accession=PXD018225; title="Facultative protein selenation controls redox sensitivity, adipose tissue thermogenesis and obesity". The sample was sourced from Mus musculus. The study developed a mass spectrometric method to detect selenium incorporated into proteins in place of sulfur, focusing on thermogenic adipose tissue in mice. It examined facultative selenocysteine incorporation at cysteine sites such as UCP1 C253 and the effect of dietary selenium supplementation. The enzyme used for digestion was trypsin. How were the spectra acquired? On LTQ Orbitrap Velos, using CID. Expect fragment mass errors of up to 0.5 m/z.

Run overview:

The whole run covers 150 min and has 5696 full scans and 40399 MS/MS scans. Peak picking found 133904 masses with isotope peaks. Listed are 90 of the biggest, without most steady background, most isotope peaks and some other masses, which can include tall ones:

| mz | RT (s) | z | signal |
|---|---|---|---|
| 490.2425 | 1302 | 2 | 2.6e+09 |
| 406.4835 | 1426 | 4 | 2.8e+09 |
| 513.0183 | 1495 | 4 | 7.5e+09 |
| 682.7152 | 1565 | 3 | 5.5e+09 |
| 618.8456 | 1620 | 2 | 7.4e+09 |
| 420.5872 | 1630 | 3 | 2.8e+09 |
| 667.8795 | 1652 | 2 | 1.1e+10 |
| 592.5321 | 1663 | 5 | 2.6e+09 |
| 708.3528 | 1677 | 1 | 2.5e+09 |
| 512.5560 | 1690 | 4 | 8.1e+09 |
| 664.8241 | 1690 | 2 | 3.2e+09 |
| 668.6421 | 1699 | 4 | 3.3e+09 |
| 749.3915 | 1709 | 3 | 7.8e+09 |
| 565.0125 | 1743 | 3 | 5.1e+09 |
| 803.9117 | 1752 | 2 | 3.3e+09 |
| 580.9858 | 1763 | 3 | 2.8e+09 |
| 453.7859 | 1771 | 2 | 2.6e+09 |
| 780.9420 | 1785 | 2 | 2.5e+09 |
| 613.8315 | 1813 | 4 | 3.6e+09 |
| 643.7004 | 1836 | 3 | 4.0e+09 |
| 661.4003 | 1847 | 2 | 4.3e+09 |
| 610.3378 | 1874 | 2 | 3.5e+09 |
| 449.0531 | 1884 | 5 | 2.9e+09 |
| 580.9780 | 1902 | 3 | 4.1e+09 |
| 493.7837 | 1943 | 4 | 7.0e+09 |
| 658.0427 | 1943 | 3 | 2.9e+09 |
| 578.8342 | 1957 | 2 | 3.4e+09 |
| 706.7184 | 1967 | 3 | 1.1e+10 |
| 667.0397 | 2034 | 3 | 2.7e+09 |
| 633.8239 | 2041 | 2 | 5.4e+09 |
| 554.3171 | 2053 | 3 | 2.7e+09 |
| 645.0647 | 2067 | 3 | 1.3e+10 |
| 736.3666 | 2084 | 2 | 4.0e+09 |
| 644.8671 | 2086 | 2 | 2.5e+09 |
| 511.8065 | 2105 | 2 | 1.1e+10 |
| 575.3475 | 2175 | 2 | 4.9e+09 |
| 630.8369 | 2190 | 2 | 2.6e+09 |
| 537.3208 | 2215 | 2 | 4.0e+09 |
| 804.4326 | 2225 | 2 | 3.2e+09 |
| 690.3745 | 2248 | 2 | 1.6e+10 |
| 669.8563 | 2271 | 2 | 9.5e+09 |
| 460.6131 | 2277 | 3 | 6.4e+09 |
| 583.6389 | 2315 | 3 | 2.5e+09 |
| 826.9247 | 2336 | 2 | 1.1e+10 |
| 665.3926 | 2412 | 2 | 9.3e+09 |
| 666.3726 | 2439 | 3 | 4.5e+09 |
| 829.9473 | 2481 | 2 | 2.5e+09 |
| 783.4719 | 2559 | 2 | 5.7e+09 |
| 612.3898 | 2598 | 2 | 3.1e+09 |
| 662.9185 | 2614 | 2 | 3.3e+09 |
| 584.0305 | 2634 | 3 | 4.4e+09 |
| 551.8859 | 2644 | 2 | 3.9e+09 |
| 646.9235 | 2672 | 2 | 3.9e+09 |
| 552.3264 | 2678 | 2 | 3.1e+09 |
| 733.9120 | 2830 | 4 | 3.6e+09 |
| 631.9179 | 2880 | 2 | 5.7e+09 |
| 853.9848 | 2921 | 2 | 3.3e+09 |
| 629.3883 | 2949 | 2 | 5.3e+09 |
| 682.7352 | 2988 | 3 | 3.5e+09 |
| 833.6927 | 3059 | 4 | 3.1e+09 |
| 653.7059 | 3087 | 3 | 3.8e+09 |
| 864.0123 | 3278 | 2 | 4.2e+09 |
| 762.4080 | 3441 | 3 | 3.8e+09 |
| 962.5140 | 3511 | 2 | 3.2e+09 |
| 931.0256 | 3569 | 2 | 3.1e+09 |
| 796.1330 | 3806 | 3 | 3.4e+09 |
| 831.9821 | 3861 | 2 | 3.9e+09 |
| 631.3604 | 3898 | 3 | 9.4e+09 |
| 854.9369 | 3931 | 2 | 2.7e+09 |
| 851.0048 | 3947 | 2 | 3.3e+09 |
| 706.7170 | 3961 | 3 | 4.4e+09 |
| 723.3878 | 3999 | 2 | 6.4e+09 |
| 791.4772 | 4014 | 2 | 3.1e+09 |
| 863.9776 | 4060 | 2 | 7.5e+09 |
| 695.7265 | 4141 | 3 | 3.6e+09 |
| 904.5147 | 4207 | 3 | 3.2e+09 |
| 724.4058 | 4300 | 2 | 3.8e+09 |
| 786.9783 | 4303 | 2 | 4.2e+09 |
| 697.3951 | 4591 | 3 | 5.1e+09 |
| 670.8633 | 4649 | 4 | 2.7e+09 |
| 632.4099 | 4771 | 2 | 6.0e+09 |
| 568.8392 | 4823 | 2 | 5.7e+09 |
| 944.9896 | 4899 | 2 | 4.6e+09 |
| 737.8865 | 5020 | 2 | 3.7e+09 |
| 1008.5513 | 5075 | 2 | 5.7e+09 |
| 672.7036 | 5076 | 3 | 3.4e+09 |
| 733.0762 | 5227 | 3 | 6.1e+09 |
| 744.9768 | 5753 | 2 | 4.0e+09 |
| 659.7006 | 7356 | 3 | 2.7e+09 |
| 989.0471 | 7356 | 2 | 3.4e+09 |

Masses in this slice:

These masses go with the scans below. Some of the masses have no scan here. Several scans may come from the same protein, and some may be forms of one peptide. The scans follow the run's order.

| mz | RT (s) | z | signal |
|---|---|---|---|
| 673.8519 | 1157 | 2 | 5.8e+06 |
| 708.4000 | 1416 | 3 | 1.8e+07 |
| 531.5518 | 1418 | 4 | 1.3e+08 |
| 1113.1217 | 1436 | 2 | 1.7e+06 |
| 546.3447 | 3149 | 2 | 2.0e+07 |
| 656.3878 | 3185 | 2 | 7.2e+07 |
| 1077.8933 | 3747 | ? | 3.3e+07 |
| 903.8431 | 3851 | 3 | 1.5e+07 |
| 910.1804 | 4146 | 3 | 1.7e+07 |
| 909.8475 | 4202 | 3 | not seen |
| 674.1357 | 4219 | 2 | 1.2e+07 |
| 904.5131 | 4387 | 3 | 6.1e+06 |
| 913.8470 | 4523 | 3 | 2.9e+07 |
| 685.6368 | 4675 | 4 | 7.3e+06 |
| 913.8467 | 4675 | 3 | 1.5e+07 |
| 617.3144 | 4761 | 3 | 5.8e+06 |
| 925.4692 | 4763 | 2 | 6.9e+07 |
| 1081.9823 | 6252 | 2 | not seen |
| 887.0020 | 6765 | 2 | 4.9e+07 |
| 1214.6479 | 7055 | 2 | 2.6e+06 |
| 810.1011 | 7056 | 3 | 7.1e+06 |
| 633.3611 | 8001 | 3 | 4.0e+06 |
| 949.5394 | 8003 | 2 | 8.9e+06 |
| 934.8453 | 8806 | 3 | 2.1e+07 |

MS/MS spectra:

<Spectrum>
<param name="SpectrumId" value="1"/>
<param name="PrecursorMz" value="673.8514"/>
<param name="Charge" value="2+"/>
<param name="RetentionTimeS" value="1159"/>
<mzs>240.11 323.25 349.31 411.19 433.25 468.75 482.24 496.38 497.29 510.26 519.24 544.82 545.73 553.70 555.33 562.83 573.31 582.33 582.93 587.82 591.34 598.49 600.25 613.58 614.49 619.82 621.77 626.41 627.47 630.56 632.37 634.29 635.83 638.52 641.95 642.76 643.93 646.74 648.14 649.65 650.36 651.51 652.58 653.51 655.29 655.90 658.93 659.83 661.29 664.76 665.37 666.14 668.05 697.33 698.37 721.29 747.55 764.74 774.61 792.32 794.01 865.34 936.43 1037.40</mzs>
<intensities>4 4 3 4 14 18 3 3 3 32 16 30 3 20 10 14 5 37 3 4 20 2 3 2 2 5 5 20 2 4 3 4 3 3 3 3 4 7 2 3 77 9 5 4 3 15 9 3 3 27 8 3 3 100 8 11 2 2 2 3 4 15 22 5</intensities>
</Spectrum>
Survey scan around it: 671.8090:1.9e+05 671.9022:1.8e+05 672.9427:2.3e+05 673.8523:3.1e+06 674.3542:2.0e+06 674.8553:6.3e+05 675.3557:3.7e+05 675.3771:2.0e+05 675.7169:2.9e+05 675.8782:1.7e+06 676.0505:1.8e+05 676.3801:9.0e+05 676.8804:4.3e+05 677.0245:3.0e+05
Best hit: (tmt)-TSHAAPAATSGF (confidence 99%)
From: Peroxisomal multifunctional enzyme type 2 (Hsd17b4, P51660)
Peak annotations:
* 411.19 = y4
* 433.25 = b7++
* 468.75 = b8++
* 482.24 = y5
* 519.24 = b9++
* 555.33 = b3
* 562.83 = b10++
* 591.34 = b11++
* 626.41 = b4
* 627.47 = b4 isotope
* 632.37 = y7-H2O
* 650.36 = y7
* 651.51 = y7 isotope
* 664.76 = prec-H2O++
* 697.33 = b5
* 698.37 = b5 isotope
* 721.29 = y8
* 792.32 = y9
* 865.34 = b7
* 936.43 = b8
* 1037.40 = b9

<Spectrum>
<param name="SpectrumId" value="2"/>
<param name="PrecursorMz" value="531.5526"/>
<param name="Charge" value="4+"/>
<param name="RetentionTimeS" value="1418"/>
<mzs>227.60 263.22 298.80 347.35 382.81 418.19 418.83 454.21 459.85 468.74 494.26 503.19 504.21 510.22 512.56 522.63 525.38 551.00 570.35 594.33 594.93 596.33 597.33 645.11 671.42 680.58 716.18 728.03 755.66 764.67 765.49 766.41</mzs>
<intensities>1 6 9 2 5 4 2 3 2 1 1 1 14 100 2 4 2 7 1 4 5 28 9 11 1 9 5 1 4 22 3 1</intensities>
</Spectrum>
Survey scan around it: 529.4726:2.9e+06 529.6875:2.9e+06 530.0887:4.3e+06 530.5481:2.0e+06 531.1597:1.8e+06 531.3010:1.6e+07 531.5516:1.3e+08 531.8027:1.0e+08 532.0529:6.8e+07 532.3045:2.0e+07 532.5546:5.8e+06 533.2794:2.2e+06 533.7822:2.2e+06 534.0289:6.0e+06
Best hit: (tmt)-SHAAPAATSGFVGAVGHK(tmt) (confidence 99%)
From: Peroxisomal multifunctional enzyme type 2 (Hsd17b4, P51660)
Peak annotations:
* 263.22 = b3++
* 298.80 = b4++
* 347.35 = b5++
* 382.81 = b6++
* 418.19 = b7++
* 510.22 = y14+++
* 512.56 = b9++
* 522.63 = y8++
* 551.00 = y9++
* 594.33 = y10++
* 596.33 = b4
* 597.33 = b4 isotope
* 645.11 = y11++
* 680.58 = y12++
* 716.18 = y13++
* 764.67 = y14++

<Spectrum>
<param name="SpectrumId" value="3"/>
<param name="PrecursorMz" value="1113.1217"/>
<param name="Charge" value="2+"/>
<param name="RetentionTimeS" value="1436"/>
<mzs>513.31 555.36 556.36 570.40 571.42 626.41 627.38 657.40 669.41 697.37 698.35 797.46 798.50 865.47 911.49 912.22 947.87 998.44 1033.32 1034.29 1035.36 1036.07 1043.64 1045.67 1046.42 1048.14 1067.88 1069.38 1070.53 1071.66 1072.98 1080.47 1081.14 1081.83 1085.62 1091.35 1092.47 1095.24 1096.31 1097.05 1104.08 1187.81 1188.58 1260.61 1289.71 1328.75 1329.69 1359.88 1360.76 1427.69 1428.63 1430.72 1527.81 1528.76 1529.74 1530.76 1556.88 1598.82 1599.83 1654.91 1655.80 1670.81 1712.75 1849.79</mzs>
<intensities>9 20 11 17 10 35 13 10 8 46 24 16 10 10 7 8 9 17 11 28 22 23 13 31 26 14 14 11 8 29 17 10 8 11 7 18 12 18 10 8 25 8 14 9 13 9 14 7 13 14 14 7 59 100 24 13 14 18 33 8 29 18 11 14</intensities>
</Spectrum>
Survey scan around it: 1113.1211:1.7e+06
Best hit: (tmt)-TSHAAPAATSGFVGAVGHK(tmt) isolated at M+1 (confidence 99%)
From: Peroxisomal multifunctional enzyme type 2 (Hsd17b4, P51660)
Peak annotations:
* 513.31 = y2
* 555.36 = b3
* 570.40 = y3
* 626.41 = b4
* 627.38 = b4 isotope
* 669.41 = y4
* 697.37 = b5
* 698.35 = b5 isotope
* 797.46 = y6
* 798.50 = y6 isotope
* 865.47 = b7
* 1043.64 = y8
* 1187.81 = y10
* 1328.75 = b12
* 1359.88 = y12
* 1427.69 = b13
* 1428.63 = b13 isotope
* 1430.72 = y13
* 1527.81 = y14
* 1598.82 = y15
* 1654.91 = b16

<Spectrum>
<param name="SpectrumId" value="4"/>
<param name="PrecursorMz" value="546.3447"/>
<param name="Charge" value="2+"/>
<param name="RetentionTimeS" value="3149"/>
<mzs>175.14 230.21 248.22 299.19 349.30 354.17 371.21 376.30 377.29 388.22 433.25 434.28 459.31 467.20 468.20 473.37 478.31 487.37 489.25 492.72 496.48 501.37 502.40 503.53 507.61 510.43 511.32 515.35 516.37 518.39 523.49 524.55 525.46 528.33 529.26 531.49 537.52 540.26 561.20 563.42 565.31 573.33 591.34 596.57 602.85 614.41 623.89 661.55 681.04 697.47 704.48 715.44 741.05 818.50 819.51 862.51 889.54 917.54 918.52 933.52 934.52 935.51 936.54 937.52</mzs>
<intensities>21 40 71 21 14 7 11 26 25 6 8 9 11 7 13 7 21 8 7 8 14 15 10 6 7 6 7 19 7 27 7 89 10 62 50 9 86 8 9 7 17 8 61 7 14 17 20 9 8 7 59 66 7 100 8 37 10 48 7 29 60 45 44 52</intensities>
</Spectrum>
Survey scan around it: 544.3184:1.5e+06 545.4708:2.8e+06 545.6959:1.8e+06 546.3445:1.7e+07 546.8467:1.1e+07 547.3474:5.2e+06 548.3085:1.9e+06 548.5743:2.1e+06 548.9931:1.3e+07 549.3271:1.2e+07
Best hit: (tmt)-FTILNVR (confidence 99%)
From: Tyrosine-protein phosphatase non-receptor type 9 (Ptpn9, O35239)
Peak annotations:
* 175.14 = y1
* 349.30 = a1
* 371.21 = y3-NH3
* 377.29 = b1
* 388.22 = y3
* 478.31 = b2
* 501.37 = y4
* 537.52 = prec-H2O++
* 563.42 = a3
* 573.33 = b3-H2O
* 591.34 = b3
* 614.41 = y5
* 697.47 = y6-H2O
* 704.48 = b4
* 715.44 = y6
* 818.50 = b5
* 819.51 = b5 isotope
* 889.54 = a6
* 917.54 = b6
* 918.52 = b6 isotope

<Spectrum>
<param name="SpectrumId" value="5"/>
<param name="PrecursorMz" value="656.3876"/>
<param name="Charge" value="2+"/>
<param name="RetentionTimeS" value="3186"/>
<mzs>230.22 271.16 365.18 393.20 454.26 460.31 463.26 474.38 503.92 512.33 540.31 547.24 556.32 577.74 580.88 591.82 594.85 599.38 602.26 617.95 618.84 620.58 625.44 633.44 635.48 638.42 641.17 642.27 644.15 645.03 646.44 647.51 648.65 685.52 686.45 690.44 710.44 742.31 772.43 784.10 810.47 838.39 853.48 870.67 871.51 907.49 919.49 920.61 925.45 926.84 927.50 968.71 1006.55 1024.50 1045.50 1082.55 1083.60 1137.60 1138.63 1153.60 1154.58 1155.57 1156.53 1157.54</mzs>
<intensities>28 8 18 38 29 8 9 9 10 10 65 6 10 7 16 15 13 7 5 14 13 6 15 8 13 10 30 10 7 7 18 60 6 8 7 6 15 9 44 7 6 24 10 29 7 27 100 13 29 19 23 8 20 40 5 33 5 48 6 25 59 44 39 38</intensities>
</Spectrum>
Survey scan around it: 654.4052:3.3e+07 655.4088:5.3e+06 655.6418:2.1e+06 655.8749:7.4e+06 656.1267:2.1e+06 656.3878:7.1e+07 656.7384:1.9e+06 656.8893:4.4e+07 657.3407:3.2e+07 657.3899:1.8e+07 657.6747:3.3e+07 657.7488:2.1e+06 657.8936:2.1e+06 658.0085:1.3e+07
Best hit: (tmt)-YFLGQSVLR (confidence 99%)
From: PRELI domain-containing protein 1, mitochondrial (Prelid1, Q8R107)
Peak annotations:
* 271.16 = y2-NH3
* 365.18 = a1
* 393.20 = b1
* 460.31 = y8++
* 474.38 = y4
* 512.33 = a2
* 540.31 = b2
* 602.26 = y5
* 625.44 = a3
* 635.48 = b3-H2O
* 647.51 = prec-H2O++
* 710.44 = b4
* 772.43 = y7
* 810.47 = a5
* 838.39 = b5
* 907.49 = b6-H2O
* 919.49 = y8
* 920.61 = y8 isotope
* 925.45 = b6
* 1006.55 = b7-H2O
* 1024.50 = b7
* 1137.60 = b8
* 1138.63 = b8 isotope

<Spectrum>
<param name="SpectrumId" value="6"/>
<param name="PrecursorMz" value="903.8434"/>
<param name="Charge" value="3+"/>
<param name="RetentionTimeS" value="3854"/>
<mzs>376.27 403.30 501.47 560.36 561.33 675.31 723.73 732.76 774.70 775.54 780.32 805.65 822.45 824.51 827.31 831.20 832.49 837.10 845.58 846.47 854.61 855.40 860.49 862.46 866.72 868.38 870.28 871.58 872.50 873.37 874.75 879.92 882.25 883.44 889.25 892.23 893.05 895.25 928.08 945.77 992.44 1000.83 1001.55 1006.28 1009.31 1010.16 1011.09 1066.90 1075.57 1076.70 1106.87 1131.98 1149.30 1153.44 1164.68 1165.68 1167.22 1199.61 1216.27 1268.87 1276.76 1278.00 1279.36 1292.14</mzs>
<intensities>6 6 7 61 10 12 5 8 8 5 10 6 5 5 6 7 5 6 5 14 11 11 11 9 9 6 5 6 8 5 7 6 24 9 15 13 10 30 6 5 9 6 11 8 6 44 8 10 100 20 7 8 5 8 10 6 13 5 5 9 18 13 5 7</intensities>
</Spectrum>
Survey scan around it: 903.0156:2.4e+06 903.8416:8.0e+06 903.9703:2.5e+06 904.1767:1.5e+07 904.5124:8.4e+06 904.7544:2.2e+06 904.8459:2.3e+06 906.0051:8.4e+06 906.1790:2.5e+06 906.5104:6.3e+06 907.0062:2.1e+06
Best hit: (tmt)-FAK(tmt)PVYPGQTLQTE(-h2o)M(ox)WK(tmt) (confidence 50%); or (tmt)-FAK(tmt)PVYPGQTLQT(-h2o)EM(ox)WK(tmt) (confidence 35%)
From: Peroxisomal multifunctional enzyme type 2 (Hsd17b4, P51660)
Peak annotations for the first candidate:
* 376.27 = y1
* 403.30 = b3++
* 501.47 = b5++
* 774.70 = b10++
* 805.65 = b3
* 831.20 = b11++
* 855.40 = y12++
* 895.25 = b12++
* 945.77 = b13++
* 1001.55 = b5 or b14++
* 1131.98 = y15++
* 1164.68 = b6
* 1165.68 = b6 isotope
* 1167.22 = y16++

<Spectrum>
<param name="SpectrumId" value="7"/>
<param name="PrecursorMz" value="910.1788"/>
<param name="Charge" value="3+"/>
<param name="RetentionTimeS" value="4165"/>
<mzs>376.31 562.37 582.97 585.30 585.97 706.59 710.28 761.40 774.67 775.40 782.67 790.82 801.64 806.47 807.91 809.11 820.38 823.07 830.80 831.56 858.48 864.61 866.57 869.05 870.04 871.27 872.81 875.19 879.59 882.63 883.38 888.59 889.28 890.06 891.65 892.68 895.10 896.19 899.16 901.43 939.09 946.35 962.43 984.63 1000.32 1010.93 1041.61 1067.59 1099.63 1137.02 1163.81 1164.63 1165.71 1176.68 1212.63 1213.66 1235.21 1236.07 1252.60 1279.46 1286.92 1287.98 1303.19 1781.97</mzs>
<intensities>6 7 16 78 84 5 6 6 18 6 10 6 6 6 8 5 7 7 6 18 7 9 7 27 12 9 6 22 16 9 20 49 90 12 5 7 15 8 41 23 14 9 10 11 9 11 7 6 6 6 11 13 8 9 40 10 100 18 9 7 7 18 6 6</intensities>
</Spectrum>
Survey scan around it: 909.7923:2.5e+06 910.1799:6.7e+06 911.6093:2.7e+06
Best hit: (tmt)-FAK(tmt)PVYPGQ(deam)TLQTEM(ox)WK(tmt) (confidence 35%); or (tmt)-FAK(tmt)PVYPGQTLQTEM(ox)WK(tmt) isolated at M+1 (confidence 25%)
From: Peroxisomal multifunctional enzyme type 2 (Hsd17b4, P51660), if the peptide is right
Peak annotations for the first candidate:
* 376.31 = y1
* 562.37 = y2
* 582.97 = b6++
* 761.40 = y15+++
* 775.40 = b10++
* 782.67 = y11++
* 820.38 = y4-H2O
* 831.56 = b11++
* 864.61 = y12++
* 946.35 = b13++
* 962.43 = y14++
* 984.63 = b5-NH3
* 1010.93 = b14++
* 1067.59 = y6
* 1164.63 = b6
* 1165.71 = b6 isotope
* 1176.68 = y16++

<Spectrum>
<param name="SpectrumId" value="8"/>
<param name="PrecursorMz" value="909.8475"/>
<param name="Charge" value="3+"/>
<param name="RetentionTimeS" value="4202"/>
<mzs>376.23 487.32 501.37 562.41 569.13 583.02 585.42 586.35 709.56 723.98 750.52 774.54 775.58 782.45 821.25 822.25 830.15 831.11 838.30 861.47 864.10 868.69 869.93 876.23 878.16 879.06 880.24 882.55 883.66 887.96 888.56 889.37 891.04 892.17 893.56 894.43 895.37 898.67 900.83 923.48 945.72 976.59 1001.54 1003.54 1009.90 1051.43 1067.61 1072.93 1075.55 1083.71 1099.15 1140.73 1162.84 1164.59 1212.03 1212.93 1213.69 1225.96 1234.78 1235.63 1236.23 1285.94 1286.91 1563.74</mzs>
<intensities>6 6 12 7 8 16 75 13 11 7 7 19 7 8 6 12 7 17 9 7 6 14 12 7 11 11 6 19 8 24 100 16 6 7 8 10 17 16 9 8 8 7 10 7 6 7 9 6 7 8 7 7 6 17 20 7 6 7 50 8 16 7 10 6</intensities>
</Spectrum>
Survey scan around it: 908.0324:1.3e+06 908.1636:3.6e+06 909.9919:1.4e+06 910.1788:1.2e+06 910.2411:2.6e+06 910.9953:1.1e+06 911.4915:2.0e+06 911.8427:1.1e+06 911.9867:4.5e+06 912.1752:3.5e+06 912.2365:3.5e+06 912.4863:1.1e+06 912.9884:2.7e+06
Best hit: (tmt)-FAK(tmt)PVYPGQTLQTEM(ox)WK(tmt) (confidence 99%)
From: Peroxisomal multifunctional enzyme type 2 (Hsd17b4, P51660)
Peak annotations:
* 376.23 = y1
* 501.37 = b5++
* 562.41 = y2
* 583.02 = b6++
* 709.56 = y3
* 723.98 = b9++
* 774.54 = b10++
* 782.45 = y11++
* 821.25 = y4-NH3
* 822.25 = b11-H2O++ or b11-NH3++
* 831.11 = b11++
* 838.30 = y4
* 864.10 = y12++
* 895.37 = b12++
* 945.72 = b13++
* 1001.54 = b5
* 1009.90 = b14++
* 1067.61 = y6
* 1083.71 = b15++
* 1140.73 = y15++
* 1164.59 = b6
* 1563.74 = y11

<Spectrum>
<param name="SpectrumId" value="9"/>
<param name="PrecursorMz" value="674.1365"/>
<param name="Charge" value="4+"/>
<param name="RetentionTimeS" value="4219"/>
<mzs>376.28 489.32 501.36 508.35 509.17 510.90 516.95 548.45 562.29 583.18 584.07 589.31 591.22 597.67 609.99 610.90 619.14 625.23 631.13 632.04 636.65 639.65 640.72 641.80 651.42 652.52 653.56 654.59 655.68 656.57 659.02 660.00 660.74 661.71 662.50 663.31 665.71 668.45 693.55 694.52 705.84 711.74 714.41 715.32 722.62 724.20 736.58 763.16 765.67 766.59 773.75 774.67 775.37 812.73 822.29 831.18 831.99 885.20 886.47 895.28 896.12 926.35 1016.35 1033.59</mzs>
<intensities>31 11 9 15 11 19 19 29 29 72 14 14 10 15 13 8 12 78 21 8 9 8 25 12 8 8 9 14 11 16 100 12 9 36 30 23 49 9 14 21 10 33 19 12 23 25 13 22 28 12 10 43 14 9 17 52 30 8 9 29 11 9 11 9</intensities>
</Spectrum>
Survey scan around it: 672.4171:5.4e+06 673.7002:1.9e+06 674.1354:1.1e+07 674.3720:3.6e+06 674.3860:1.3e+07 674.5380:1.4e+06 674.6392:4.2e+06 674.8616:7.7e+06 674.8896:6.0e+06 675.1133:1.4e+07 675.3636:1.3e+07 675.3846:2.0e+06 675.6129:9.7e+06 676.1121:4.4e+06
Relative to scan 8, the neutral mass is about 34.00 Da lighter. Shared peaks include that scan's b5++, b6++, b9++, b10++, b11++, b12++, y1 and y2. Moved by the same mass: that scan's y6 to 1033.59.
Best hit: (tmt)-FAK(tmt)PVYPGQTLQT(-h2o)EMWK(tmt) (confidence 75%); or (tmt)-FAK(tmt)PVYPGQTLQTE(-h2o)MWK(tmt) (confidence 10%)
From: Peroxisomal multifunctional enzyme type 2 (Hsd17b4, P51660)
Peak annotations for the first candidate:
* 376.28 = y1
* 501.36 = b5++
* 562.29 = y2
* 583.18 = b6++
* 693.55 = y3
* 724.20 = b9++
* 765.67 = y11++ or b10-H2O++
* 774.67 = b10++
* 831.18 = b11++
* 895.28 = b12++
* 1033.59 = y6

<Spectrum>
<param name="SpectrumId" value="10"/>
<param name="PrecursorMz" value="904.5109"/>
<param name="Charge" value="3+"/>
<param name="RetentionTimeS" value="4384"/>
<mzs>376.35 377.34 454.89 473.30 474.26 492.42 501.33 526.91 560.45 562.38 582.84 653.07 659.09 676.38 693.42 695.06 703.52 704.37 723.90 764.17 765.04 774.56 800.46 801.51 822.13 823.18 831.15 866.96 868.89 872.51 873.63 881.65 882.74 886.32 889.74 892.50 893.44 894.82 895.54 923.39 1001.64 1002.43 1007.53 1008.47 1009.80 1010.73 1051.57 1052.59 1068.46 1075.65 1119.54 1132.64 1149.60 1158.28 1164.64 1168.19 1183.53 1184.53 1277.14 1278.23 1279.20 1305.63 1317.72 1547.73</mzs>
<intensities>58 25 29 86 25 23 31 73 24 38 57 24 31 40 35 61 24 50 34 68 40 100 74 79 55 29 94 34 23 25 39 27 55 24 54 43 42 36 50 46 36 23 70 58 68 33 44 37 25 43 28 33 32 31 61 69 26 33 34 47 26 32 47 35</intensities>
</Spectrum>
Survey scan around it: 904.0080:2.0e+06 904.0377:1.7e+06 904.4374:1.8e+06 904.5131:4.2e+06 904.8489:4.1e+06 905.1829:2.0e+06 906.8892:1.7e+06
Relative to scan 8, this peptide measures about 16.01 Da lighter. Recurring here: that scan's b5, b5++, b9++, b11++, y1 and y2. Moved by the same mass, divided by the ion's charge: scan 8's b15++ to 1075.65, y3 to 693.42, y6 to 1051.57, y11 to 1547.73, y15++ to 1132.64.
Best hit: (tmt)-FAK(tmt)PVYPGQTLQTEMWK(tmt) (confidence 90%)
From: Peroxisomal multifunctional enzyme type 2 (Hsd17b4, P51660)
Peak annotations:
* 376.35 = y1
* 492.42 = b5-H2O++
* 501.33 = b5++
* 562.38 = y2
* 582.84 = b6++ or y7++
* 693.42 = y3
* 723.90 = b9++
* 774.56 = y11++ or b10++
* 831.15 = b11++
* 894.82 = b12++
* 923.39 = y5
* 1001.64 = b5
* 1051.57 = y6
* 1052.59 = y6 isotope
* 1075.65 = b15++
* 1132.64 = y15++
* 1164.64 = y7 or b6
* 1168.19 = y16++
* 1547.73 = y11

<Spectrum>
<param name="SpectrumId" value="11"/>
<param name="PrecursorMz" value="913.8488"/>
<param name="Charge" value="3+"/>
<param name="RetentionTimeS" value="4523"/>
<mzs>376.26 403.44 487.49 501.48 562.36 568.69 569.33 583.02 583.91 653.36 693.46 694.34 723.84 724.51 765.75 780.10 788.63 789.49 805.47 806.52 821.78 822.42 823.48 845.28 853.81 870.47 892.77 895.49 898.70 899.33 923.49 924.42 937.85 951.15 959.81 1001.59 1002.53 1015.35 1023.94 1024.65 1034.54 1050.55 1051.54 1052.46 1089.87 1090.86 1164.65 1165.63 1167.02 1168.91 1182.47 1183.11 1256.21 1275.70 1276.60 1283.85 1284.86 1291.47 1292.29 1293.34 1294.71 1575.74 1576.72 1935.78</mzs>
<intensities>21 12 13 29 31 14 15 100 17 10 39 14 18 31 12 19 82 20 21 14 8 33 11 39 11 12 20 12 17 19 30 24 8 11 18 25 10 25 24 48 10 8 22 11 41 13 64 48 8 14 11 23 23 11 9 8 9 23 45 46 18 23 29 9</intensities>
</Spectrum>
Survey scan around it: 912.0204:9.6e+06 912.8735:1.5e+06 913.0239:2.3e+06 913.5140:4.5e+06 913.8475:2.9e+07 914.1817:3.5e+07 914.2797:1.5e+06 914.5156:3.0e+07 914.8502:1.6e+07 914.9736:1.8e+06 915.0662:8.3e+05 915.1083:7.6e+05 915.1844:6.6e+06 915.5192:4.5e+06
Against scan 10, this peptide measures about 28.01 Da heavier. Shared peaks include scan 10's b5, b5++, b9++, y1, y2, y3, y5 and y6. Shifted by that mass, divided by the ion's charge: scan 10's b11++ to 845.28, b15++ to 1089.87.
Best hit: (tmt)-FAK(tmt)PVYPGQT(fo)LQTEMWK(tmt) (confidence 80%)
From: Peroxisomal multifunctional enzyme type 2 (Hsd17b4, P51660), if the peptide is right
Peak annotations:
* 376.26 = y1
* 403.44 = b3++
* 501.48 = b5++
* 562.36 = y2
* 583.02 = b6++ or y7++
* 693.46 = y3
* 694.34 = y3 isotope
* 723.84 = b9++
* 788.63 = b10++ or y11++
* 805.47 = b3
* 806.52 = b3 isotope
* 822.42 = y4
* 823.48 = y4 isotope
* 845.28 = b11++
* 923.49 = y5
* 959.81 = b13++
* 1001.59 = b5
* 1002.53 = b5 isotope
* 1023.94 = b14++
* 1034.54 = y6-NH3
* 1051.54 = y6
* 1052.46 = y6 isotope
* 1089.87 = b15++
* 1164.65 = y7 or b6
* 1183.11 = b16++
* 1575.74 = y11 or b10

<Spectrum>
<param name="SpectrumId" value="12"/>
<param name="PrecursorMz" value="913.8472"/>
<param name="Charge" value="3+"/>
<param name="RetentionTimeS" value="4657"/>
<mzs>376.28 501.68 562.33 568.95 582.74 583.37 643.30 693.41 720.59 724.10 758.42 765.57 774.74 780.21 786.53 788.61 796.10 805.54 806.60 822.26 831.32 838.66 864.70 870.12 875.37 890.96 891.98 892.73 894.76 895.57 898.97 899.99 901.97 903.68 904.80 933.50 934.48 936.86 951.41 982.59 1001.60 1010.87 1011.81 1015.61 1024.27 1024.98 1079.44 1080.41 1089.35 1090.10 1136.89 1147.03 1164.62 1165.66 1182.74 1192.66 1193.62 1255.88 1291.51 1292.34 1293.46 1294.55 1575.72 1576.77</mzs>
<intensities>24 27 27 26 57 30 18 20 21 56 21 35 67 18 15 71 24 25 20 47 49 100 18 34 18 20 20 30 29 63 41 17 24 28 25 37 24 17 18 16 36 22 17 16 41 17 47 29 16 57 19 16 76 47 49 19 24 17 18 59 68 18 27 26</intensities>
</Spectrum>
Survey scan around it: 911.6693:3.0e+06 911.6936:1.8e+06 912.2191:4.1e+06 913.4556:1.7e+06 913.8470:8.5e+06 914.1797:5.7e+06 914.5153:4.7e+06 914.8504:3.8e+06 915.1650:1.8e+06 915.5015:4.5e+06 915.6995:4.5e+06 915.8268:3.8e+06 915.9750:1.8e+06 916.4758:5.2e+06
Against scan 10, the neutral mass is about 28.01 Da heavier. Recurring here: scan 10's b5, b9++, b11++, y1, y2 and y3. Moved by the same mass, divided by the ion's charge: that scan's y5 to 951.41, y6 to 1079.44, y11 to 1575.72, y15++ to 1147.03.
Best hit: (tmt)-FAK(tmt)PVYPGQTLQT(fo)EMWK(tmt) (confidence 90%)
From: Peroxisomal multifunctional enzyme type 2 (Hsd17b4, P51660)
Peak annotations:
* 376.28 = y1
* 562.33 = y2
* 582.74 = b6++
* 693.41 = y3
* 724.10 = b9++
* 765.57 = b10-H2O++
* 774.74 = b10++
* 788.61 = y11++ or y16+++
* 805.54 = b3
* 822.26 = y4
* 831.32 = b11++
* 870.12 = y12++
* 951.41 = y5
* 1001.60 = b5
* 1024.27 = b14++
* 1079.44 = y6
* 1080.41 = y6 isotope
* 1147.03 = y15++
* 1164.62 = b6
* 1165.66 = b6 isotope
* 1182.74 = b16++
* 1192.66 = y7
* 1293.46 = y8
* 1294.55 = y8 isotope
* 1575.72 = y11
* 1576.77 = y11 isotope

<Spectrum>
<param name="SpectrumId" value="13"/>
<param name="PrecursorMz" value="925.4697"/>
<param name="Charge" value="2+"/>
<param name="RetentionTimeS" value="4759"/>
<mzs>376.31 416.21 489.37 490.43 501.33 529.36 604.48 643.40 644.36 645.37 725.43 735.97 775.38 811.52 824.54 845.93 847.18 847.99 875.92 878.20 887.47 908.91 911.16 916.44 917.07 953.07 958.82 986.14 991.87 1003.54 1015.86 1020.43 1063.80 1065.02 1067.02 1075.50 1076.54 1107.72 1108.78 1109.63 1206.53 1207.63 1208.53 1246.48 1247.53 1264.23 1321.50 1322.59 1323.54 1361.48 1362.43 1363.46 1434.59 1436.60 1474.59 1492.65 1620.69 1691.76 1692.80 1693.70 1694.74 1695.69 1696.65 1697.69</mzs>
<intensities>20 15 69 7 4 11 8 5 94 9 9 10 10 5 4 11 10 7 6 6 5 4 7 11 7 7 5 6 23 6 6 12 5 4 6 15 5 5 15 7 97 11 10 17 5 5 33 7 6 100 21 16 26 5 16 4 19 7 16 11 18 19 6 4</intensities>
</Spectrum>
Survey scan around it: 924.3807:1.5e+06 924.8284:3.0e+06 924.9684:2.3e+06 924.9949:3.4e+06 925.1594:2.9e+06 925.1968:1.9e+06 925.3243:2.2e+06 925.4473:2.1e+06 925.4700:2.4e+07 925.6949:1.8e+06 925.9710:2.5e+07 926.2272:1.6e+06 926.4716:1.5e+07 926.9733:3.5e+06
Best hit: (tmt)-WIDMC(nem)NEDIK(tmt) (confidence 99%)
From: Conserved oligomeric Golgi complex subunit 1 (Cog1, Q9Z160)
Peak annotations:
* 376.31 = y1
* 416.21 = b1
* 489.37 = y2
* 490.43 = y2 isotope
* 501.33 = a2
* 529.36 = b2
* 604.48 = y3
* 644.36 = b3
* 645.37 = b3 isotope
* 775.38 = b4
* 916.44 = prec-H2O++
* 1003.54 = b5
* 1075.50 = y6
* 1076.54 = y6 isotope
* 1206.53 = y7
* 1207.63 = y7 isotope
* 1246.48 = b7
* 1247.53 = b7 isotope
* 1321.50 = y8
* 1322.59 = y8 isotope
* 1361.48 = b8
* 1362.43 = b8 isotope
* 1434.59 = y9
* 1474.59 = b9

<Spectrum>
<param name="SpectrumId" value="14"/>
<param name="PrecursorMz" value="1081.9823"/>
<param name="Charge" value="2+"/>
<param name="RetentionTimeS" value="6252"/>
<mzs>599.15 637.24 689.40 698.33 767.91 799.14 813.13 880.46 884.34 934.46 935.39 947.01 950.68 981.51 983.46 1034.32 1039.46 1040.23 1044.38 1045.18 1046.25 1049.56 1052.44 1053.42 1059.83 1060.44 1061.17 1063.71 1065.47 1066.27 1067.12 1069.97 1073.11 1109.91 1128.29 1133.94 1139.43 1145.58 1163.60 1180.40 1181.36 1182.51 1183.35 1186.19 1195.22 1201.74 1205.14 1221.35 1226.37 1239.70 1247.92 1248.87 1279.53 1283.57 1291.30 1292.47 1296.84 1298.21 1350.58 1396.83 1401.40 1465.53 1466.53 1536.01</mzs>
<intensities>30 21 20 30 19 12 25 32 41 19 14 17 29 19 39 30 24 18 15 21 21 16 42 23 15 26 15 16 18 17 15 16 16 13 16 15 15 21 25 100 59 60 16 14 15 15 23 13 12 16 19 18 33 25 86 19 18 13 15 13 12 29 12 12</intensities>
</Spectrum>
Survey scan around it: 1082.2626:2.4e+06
Best hit: C(nem)AEGLVDAVQATDQYC(nem)AR (confidence 99%)
From: Conserved oligomeric Golgi complex subunit 1 (Cog1, Q9Z160)
Peak annotations:
* 599.15 = b5
* 637.24 = y4
* 698.33 = b6
* 880.46 = y6
* 884.34 = b8
* 981.51 = y7
* 983.46 = b9
* 1052.44 = y8
* 1053.42 = y8 isotope
* 1073.11 = prec-H2O++
* 1180.40 = y9
* 1181.36 = y9 isotope
* 1182.51 = b11
* 1183.35 = b11 isotope
* 1279.53 = y10
* 1283.57 = b12
* 1350.58 = y11
* 1465.53 = y12
* 1466.53 = y12 isotope

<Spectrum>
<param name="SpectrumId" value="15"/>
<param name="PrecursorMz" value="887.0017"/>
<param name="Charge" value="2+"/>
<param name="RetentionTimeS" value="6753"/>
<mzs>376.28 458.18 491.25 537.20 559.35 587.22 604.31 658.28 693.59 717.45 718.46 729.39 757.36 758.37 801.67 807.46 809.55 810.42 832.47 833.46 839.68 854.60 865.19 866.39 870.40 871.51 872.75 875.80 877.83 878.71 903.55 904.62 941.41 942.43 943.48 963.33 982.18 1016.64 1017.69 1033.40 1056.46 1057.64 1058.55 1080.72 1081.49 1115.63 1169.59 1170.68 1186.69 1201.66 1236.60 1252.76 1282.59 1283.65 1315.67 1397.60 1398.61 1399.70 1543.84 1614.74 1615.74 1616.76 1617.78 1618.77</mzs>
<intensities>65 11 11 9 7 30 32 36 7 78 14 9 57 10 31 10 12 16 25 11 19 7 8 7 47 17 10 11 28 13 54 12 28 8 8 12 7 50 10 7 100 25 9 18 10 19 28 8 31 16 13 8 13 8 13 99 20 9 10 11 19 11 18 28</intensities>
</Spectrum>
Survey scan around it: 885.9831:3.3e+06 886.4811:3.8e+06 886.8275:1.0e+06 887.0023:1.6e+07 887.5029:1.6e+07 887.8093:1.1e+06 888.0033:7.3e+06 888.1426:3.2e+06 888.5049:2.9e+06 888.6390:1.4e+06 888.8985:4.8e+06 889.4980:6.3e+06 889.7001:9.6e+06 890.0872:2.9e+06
Best hit: (tmt)-C(nem)EAVIADILDK(tmt) (confidence 99%)
From: Peroxisomal multifunctional enzyme type 2 (Hsd17b4, P51660)
Peak annotations:
* 376.28 = y1
* 458.18 = b1
* 491.25 = y2
* 559.35 = a2
* 587.22 = b2
* 604.31 = y3
* 658.28 = b3
* 717.45 = y4
* 718.46 = y4 isotope
* 729.39 = a4
* 757.36 = b4
* 758.37 = b4 isotope
* 832.47 = y5
* 833.46 = y5 isotope
* 870.40 = b5
* 871.51 = b5 isotope
* 877.83 = prec-H2O++
* 903.55 = y6
* 904.62 = y6 isotope
* 941.41 = b6
* 942.43 = b6 isotope
* 1016.64 = y7
* 1017.69 = y7 isotope
* 1056.46 = b7
* 1057.64 = b7 isotope
* 1115.63 = y8
* 1169.59 = b8
* 1170.68 = b8 isotope
* 1186.69 = y9
* 1282.59 = b9
* 1283.65 = b9 isotope
* 1315.67 = y10
* 1397.60 = b10
* 1398.61 = b10 isotope

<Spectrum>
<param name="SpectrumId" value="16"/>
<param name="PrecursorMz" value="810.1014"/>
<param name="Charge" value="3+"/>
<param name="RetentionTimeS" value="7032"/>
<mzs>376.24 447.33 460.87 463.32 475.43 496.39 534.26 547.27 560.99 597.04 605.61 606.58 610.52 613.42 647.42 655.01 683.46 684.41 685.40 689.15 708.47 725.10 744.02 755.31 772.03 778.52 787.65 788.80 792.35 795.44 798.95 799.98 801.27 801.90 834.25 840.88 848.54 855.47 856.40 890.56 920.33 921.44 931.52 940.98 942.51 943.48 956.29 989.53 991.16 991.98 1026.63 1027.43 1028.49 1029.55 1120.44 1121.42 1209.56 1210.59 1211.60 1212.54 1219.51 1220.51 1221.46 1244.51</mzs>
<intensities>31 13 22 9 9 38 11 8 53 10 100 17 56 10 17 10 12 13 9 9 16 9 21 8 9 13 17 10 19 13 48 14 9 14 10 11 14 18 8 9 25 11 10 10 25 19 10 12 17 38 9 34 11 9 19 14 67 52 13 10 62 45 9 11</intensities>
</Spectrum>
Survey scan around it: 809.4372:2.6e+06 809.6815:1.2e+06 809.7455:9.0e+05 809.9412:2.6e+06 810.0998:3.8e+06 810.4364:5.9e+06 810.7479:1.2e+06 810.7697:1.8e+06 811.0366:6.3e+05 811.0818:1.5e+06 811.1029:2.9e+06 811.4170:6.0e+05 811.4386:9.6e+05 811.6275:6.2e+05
Best hit: (tmt)-SMMNGGLAEVPGLSFNFAK(tmt) (confidence 99%)
From: Peroxisomal multifunctional enzyme type 2 (Hsd17b4, P51660)
Peak annotations:
* 376.24 = y1
* 447.33 = y2
* 560.99 = b9++
* 605.61 = y9++
* 610.52 = b10++
* 655.01 = y10++
* 708.47 = y4
* 744.02 = b13++
* 755.31 = y12++
* 778.52 = b14-H2O++
* 787.65 = b14++
* 855.47 = y5
* 856.40 = y5 isotope
* 920.33 = b7
* 921.44 = b7 isotope
* 942.51 = y6
* 943.48 = y6 isotope
* 991.16 = y17++
* 991.98 = b17++
* 1027.43 = b18++
* 1120.44 = b9
* 1121.42 = b9 isotope
* 1209.56 = y9
* 1210.59 = y9 isotope
* 1219.51 = b10
* 1220.51 = b10 isotope

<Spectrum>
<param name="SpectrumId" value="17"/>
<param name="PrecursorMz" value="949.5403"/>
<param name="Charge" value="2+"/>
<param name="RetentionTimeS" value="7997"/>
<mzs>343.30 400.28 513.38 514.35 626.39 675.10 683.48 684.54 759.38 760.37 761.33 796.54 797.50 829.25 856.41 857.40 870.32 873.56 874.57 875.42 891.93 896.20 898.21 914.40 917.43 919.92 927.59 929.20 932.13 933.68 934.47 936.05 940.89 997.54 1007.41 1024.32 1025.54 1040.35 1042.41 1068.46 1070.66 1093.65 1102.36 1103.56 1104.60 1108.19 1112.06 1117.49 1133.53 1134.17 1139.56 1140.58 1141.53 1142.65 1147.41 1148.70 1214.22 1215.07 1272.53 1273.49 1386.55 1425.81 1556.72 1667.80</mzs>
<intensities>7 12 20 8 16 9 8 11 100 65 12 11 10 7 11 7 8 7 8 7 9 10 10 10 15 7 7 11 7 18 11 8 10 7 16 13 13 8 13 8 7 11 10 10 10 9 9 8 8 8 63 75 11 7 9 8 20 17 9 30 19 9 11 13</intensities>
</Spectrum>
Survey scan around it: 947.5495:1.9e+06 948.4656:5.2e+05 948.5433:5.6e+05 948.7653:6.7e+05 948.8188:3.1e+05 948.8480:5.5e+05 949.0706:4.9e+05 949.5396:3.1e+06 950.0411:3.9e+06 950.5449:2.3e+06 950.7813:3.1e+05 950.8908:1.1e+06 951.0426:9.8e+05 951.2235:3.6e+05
Best hit: (tmt)-LGILGLC(nem)N(deam)TLAIEGR (confidence 99%)
From: Peroxisomal multifunctional enzyme type 2 (Hsd17b4, P51660)
Peak annotations:
* 343.30 = b1
* 400.28 = b2
* 513.38 = b3
* 514.35 = b3 isotope
* 626.39 = b4
* 683.48 = b5
* 759.38 = y7
* 796.54 = b6
* 856.41 = y8-H2O
* 874.57 = y8
* 1102.36 = y9
* 1139.56 = b8
* 1272.53 = y11

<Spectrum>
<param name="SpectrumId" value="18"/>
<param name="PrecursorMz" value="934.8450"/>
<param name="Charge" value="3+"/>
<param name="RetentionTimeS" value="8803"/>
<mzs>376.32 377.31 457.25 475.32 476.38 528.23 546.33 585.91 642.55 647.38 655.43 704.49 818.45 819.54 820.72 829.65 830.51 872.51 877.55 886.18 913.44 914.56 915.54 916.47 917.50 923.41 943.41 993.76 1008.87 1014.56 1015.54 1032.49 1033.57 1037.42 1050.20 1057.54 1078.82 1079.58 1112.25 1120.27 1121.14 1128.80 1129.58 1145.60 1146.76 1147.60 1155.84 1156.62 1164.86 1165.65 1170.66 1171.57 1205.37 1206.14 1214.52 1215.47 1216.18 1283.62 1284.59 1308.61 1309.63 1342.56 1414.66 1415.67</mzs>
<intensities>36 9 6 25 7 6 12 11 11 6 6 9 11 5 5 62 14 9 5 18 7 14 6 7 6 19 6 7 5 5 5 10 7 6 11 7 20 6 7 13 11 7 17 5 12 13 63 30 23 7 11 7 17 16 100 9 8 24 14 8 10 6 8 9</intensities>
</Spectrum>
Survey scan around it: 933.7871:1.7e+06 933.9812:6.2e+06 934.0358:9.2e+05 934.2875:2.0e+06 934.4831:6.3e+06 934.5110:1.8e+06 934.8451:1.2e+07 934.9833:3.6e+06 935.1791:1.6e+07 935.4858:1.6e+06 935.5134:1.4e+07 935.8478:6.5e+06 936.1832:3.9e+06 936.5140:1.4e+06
Best hit: (tmt)-NVDSNLANLIMNEIVDNGTAVK(tmt) (confidence 99%)
From: Spastin (Spast, Q9QYY8)
Peak annotations:
* 376.32 = y1
* 377.31 = y1 isotope
* 457.25 = y2-H2O
* 475.32 = y2
* 476.38 = y2 isotope
* 546.33 = y3
* 585.91 = b9++
* 642.55 = b10++
* 647.38 = y4
* 704.49 = y5
* 818.45 = y6
* 819.54 = y6 isotope
* 829.65 = b13++
* 872.51 = b6
* 886.18 = b14++
* 916.47 = y7-NH3
* 943.41 = b7
* 1014.56 = y8-H2O
* 1015.54 = y8-NH3
* 1032.49 = y8
* 1033.57 = y8 isotope
* 1050.20 = b17++
* 1057.54 = b8
* 1078.82 = b18++
* 1120.27 = b19-H2O++
* 1145.60 = y9
* 1155.84 = b20-H2O++
* 1164.86 = b20++
* 1170.66 = b9
* 1214.52 = b21++
* 1283.62 = b10
* 1284.59 = b10 isotope
* 1414.66 = b11

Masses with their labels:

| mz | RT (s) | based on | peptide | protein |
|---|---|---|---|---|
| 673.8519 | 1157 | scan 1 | (tmt)-TSHAAPAATSGF | Hsd17b4 |
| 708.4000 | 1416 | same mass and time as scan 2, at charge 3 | (tmt)-SHAAPAATSGFVGAVGHK(tmt) | Hsd17b4 |
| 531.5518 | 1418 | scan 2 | (tmt)-SHAAPAATSGFVGAVGHK(tmt) | Hsd17b4 |
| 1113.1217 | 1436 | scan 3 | (tmt)-TSHAAPAATSGFVGAVGHK(tmt) isolated at M+1 | Hsd17b4 |
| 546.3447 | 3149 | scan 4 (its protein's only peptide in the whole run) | (tmt)-FTILNVR | Ptpn9 (rests on one peptide) |
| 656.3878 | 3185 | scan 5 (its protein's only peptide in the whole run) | (tmt)-YFLGQSVLR | Prelid1 (rests on one peptide) |
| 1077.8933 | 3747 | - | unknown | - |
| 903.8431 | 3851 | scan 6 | (tmt)-FAK(tmt)PVYPGQTLQTE(-h2o)M(ox)WK(tmt) (site uncertain) | Hsd17b4 |
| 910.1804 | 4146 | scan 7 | (tmt)-FAK(tmt)PVYPGQ(deam)TLQTEM(ox)WK(tmt) (only a guess) | Hsd17b4, if the peptide is right |
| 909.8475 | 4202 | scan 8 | (tmt)-FAK(tmt)PVYPGQTLQTEM(ox)WK(tmt) | Hsd17b4 |
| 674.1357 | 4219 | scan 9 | (tmt)-FAK(tmt)PVYPGQTLQT(-h2o)EMWK(tmt) (site uncertain) | Hsd17b4 |
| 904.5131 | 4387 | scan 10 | (tmt)-FAK(tmt)PVYPGQTLQTEMWK(tmt) | Hsd17b4 |
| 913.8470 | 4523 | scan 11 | (tmt)-FAK(tmt)PVYPGQT(fo)LQTEMWK(tmt) (uncertain) | Hsd17b4, if the peptide is right |
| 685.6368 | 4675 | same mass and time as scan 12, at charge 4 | (tmt)-FAK(tmt)PVYPGQTLQT(fo)EMWK(tmt) | Hsd17b4 |
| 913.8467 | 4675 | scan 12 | (tmt)-FAK(tmt)PVYPGQTLQT(fo)EMWK(tmt) | Hsd17b4 |
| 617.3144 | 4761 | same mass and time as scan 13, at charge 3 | (tmt)-WIDMC(nem)NEDIK(tmt) | Cog1 |
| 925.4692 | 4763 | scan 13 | (tmt)-WIDMC(nem)NEDIK(tmt) | Cog1 |
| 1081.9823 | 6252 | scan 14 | C(nem)AEGLVDAVQATDQYC(nem)AR | Cog1 |
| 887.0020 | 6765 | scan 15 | (tmt)-C(nem)EAVIADILDK(tmt) | Hsd17b4 |
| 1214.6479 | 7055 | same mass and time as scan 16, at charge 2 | (tmt)-SMMNGGLAEVPGLSFNFAK(tmt) | Hsd17b4 |
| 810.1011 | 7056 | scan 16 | (tmt)-SMMNGGLAEVPGLSFNFAK(tmt) | Hsd17b4 |
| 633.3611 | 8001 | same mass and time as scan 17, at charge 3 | (tmt)-LGILGLC(nem)N(deam)TLAIEGR | Hsd17b4 |
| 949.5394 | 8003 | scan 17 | (tmt)-LGILGLC(nem)N(deam)TLAIEGR | Hsd17b4 |
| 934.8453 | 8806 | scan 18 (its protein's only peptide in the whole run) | (tmt)-NVDSNLANLIMNEIVDNGTAVK(tmt) | Spast (rests on one peptide) |

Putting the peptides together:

- Scans 1, 2, 3, 6, 8, 9, 10, 12, 15, 16 and 17: 7 peptides of Peroxisomal multifunctional enzyme type 2 (Hsd17b4, P51660). These scans cover residues 169-183, 312-330, 384-402, 424-434 and 562-578 of its 735 residues. Scans 7 and 11 may belong here too.
- Scans 13 and 14: 2 peptides of Conserved oligomeric Golgi complex subunit 1 (Cog1, Q9Z160). These scans cover residues 72-89 and 353-362 of its 980 residues.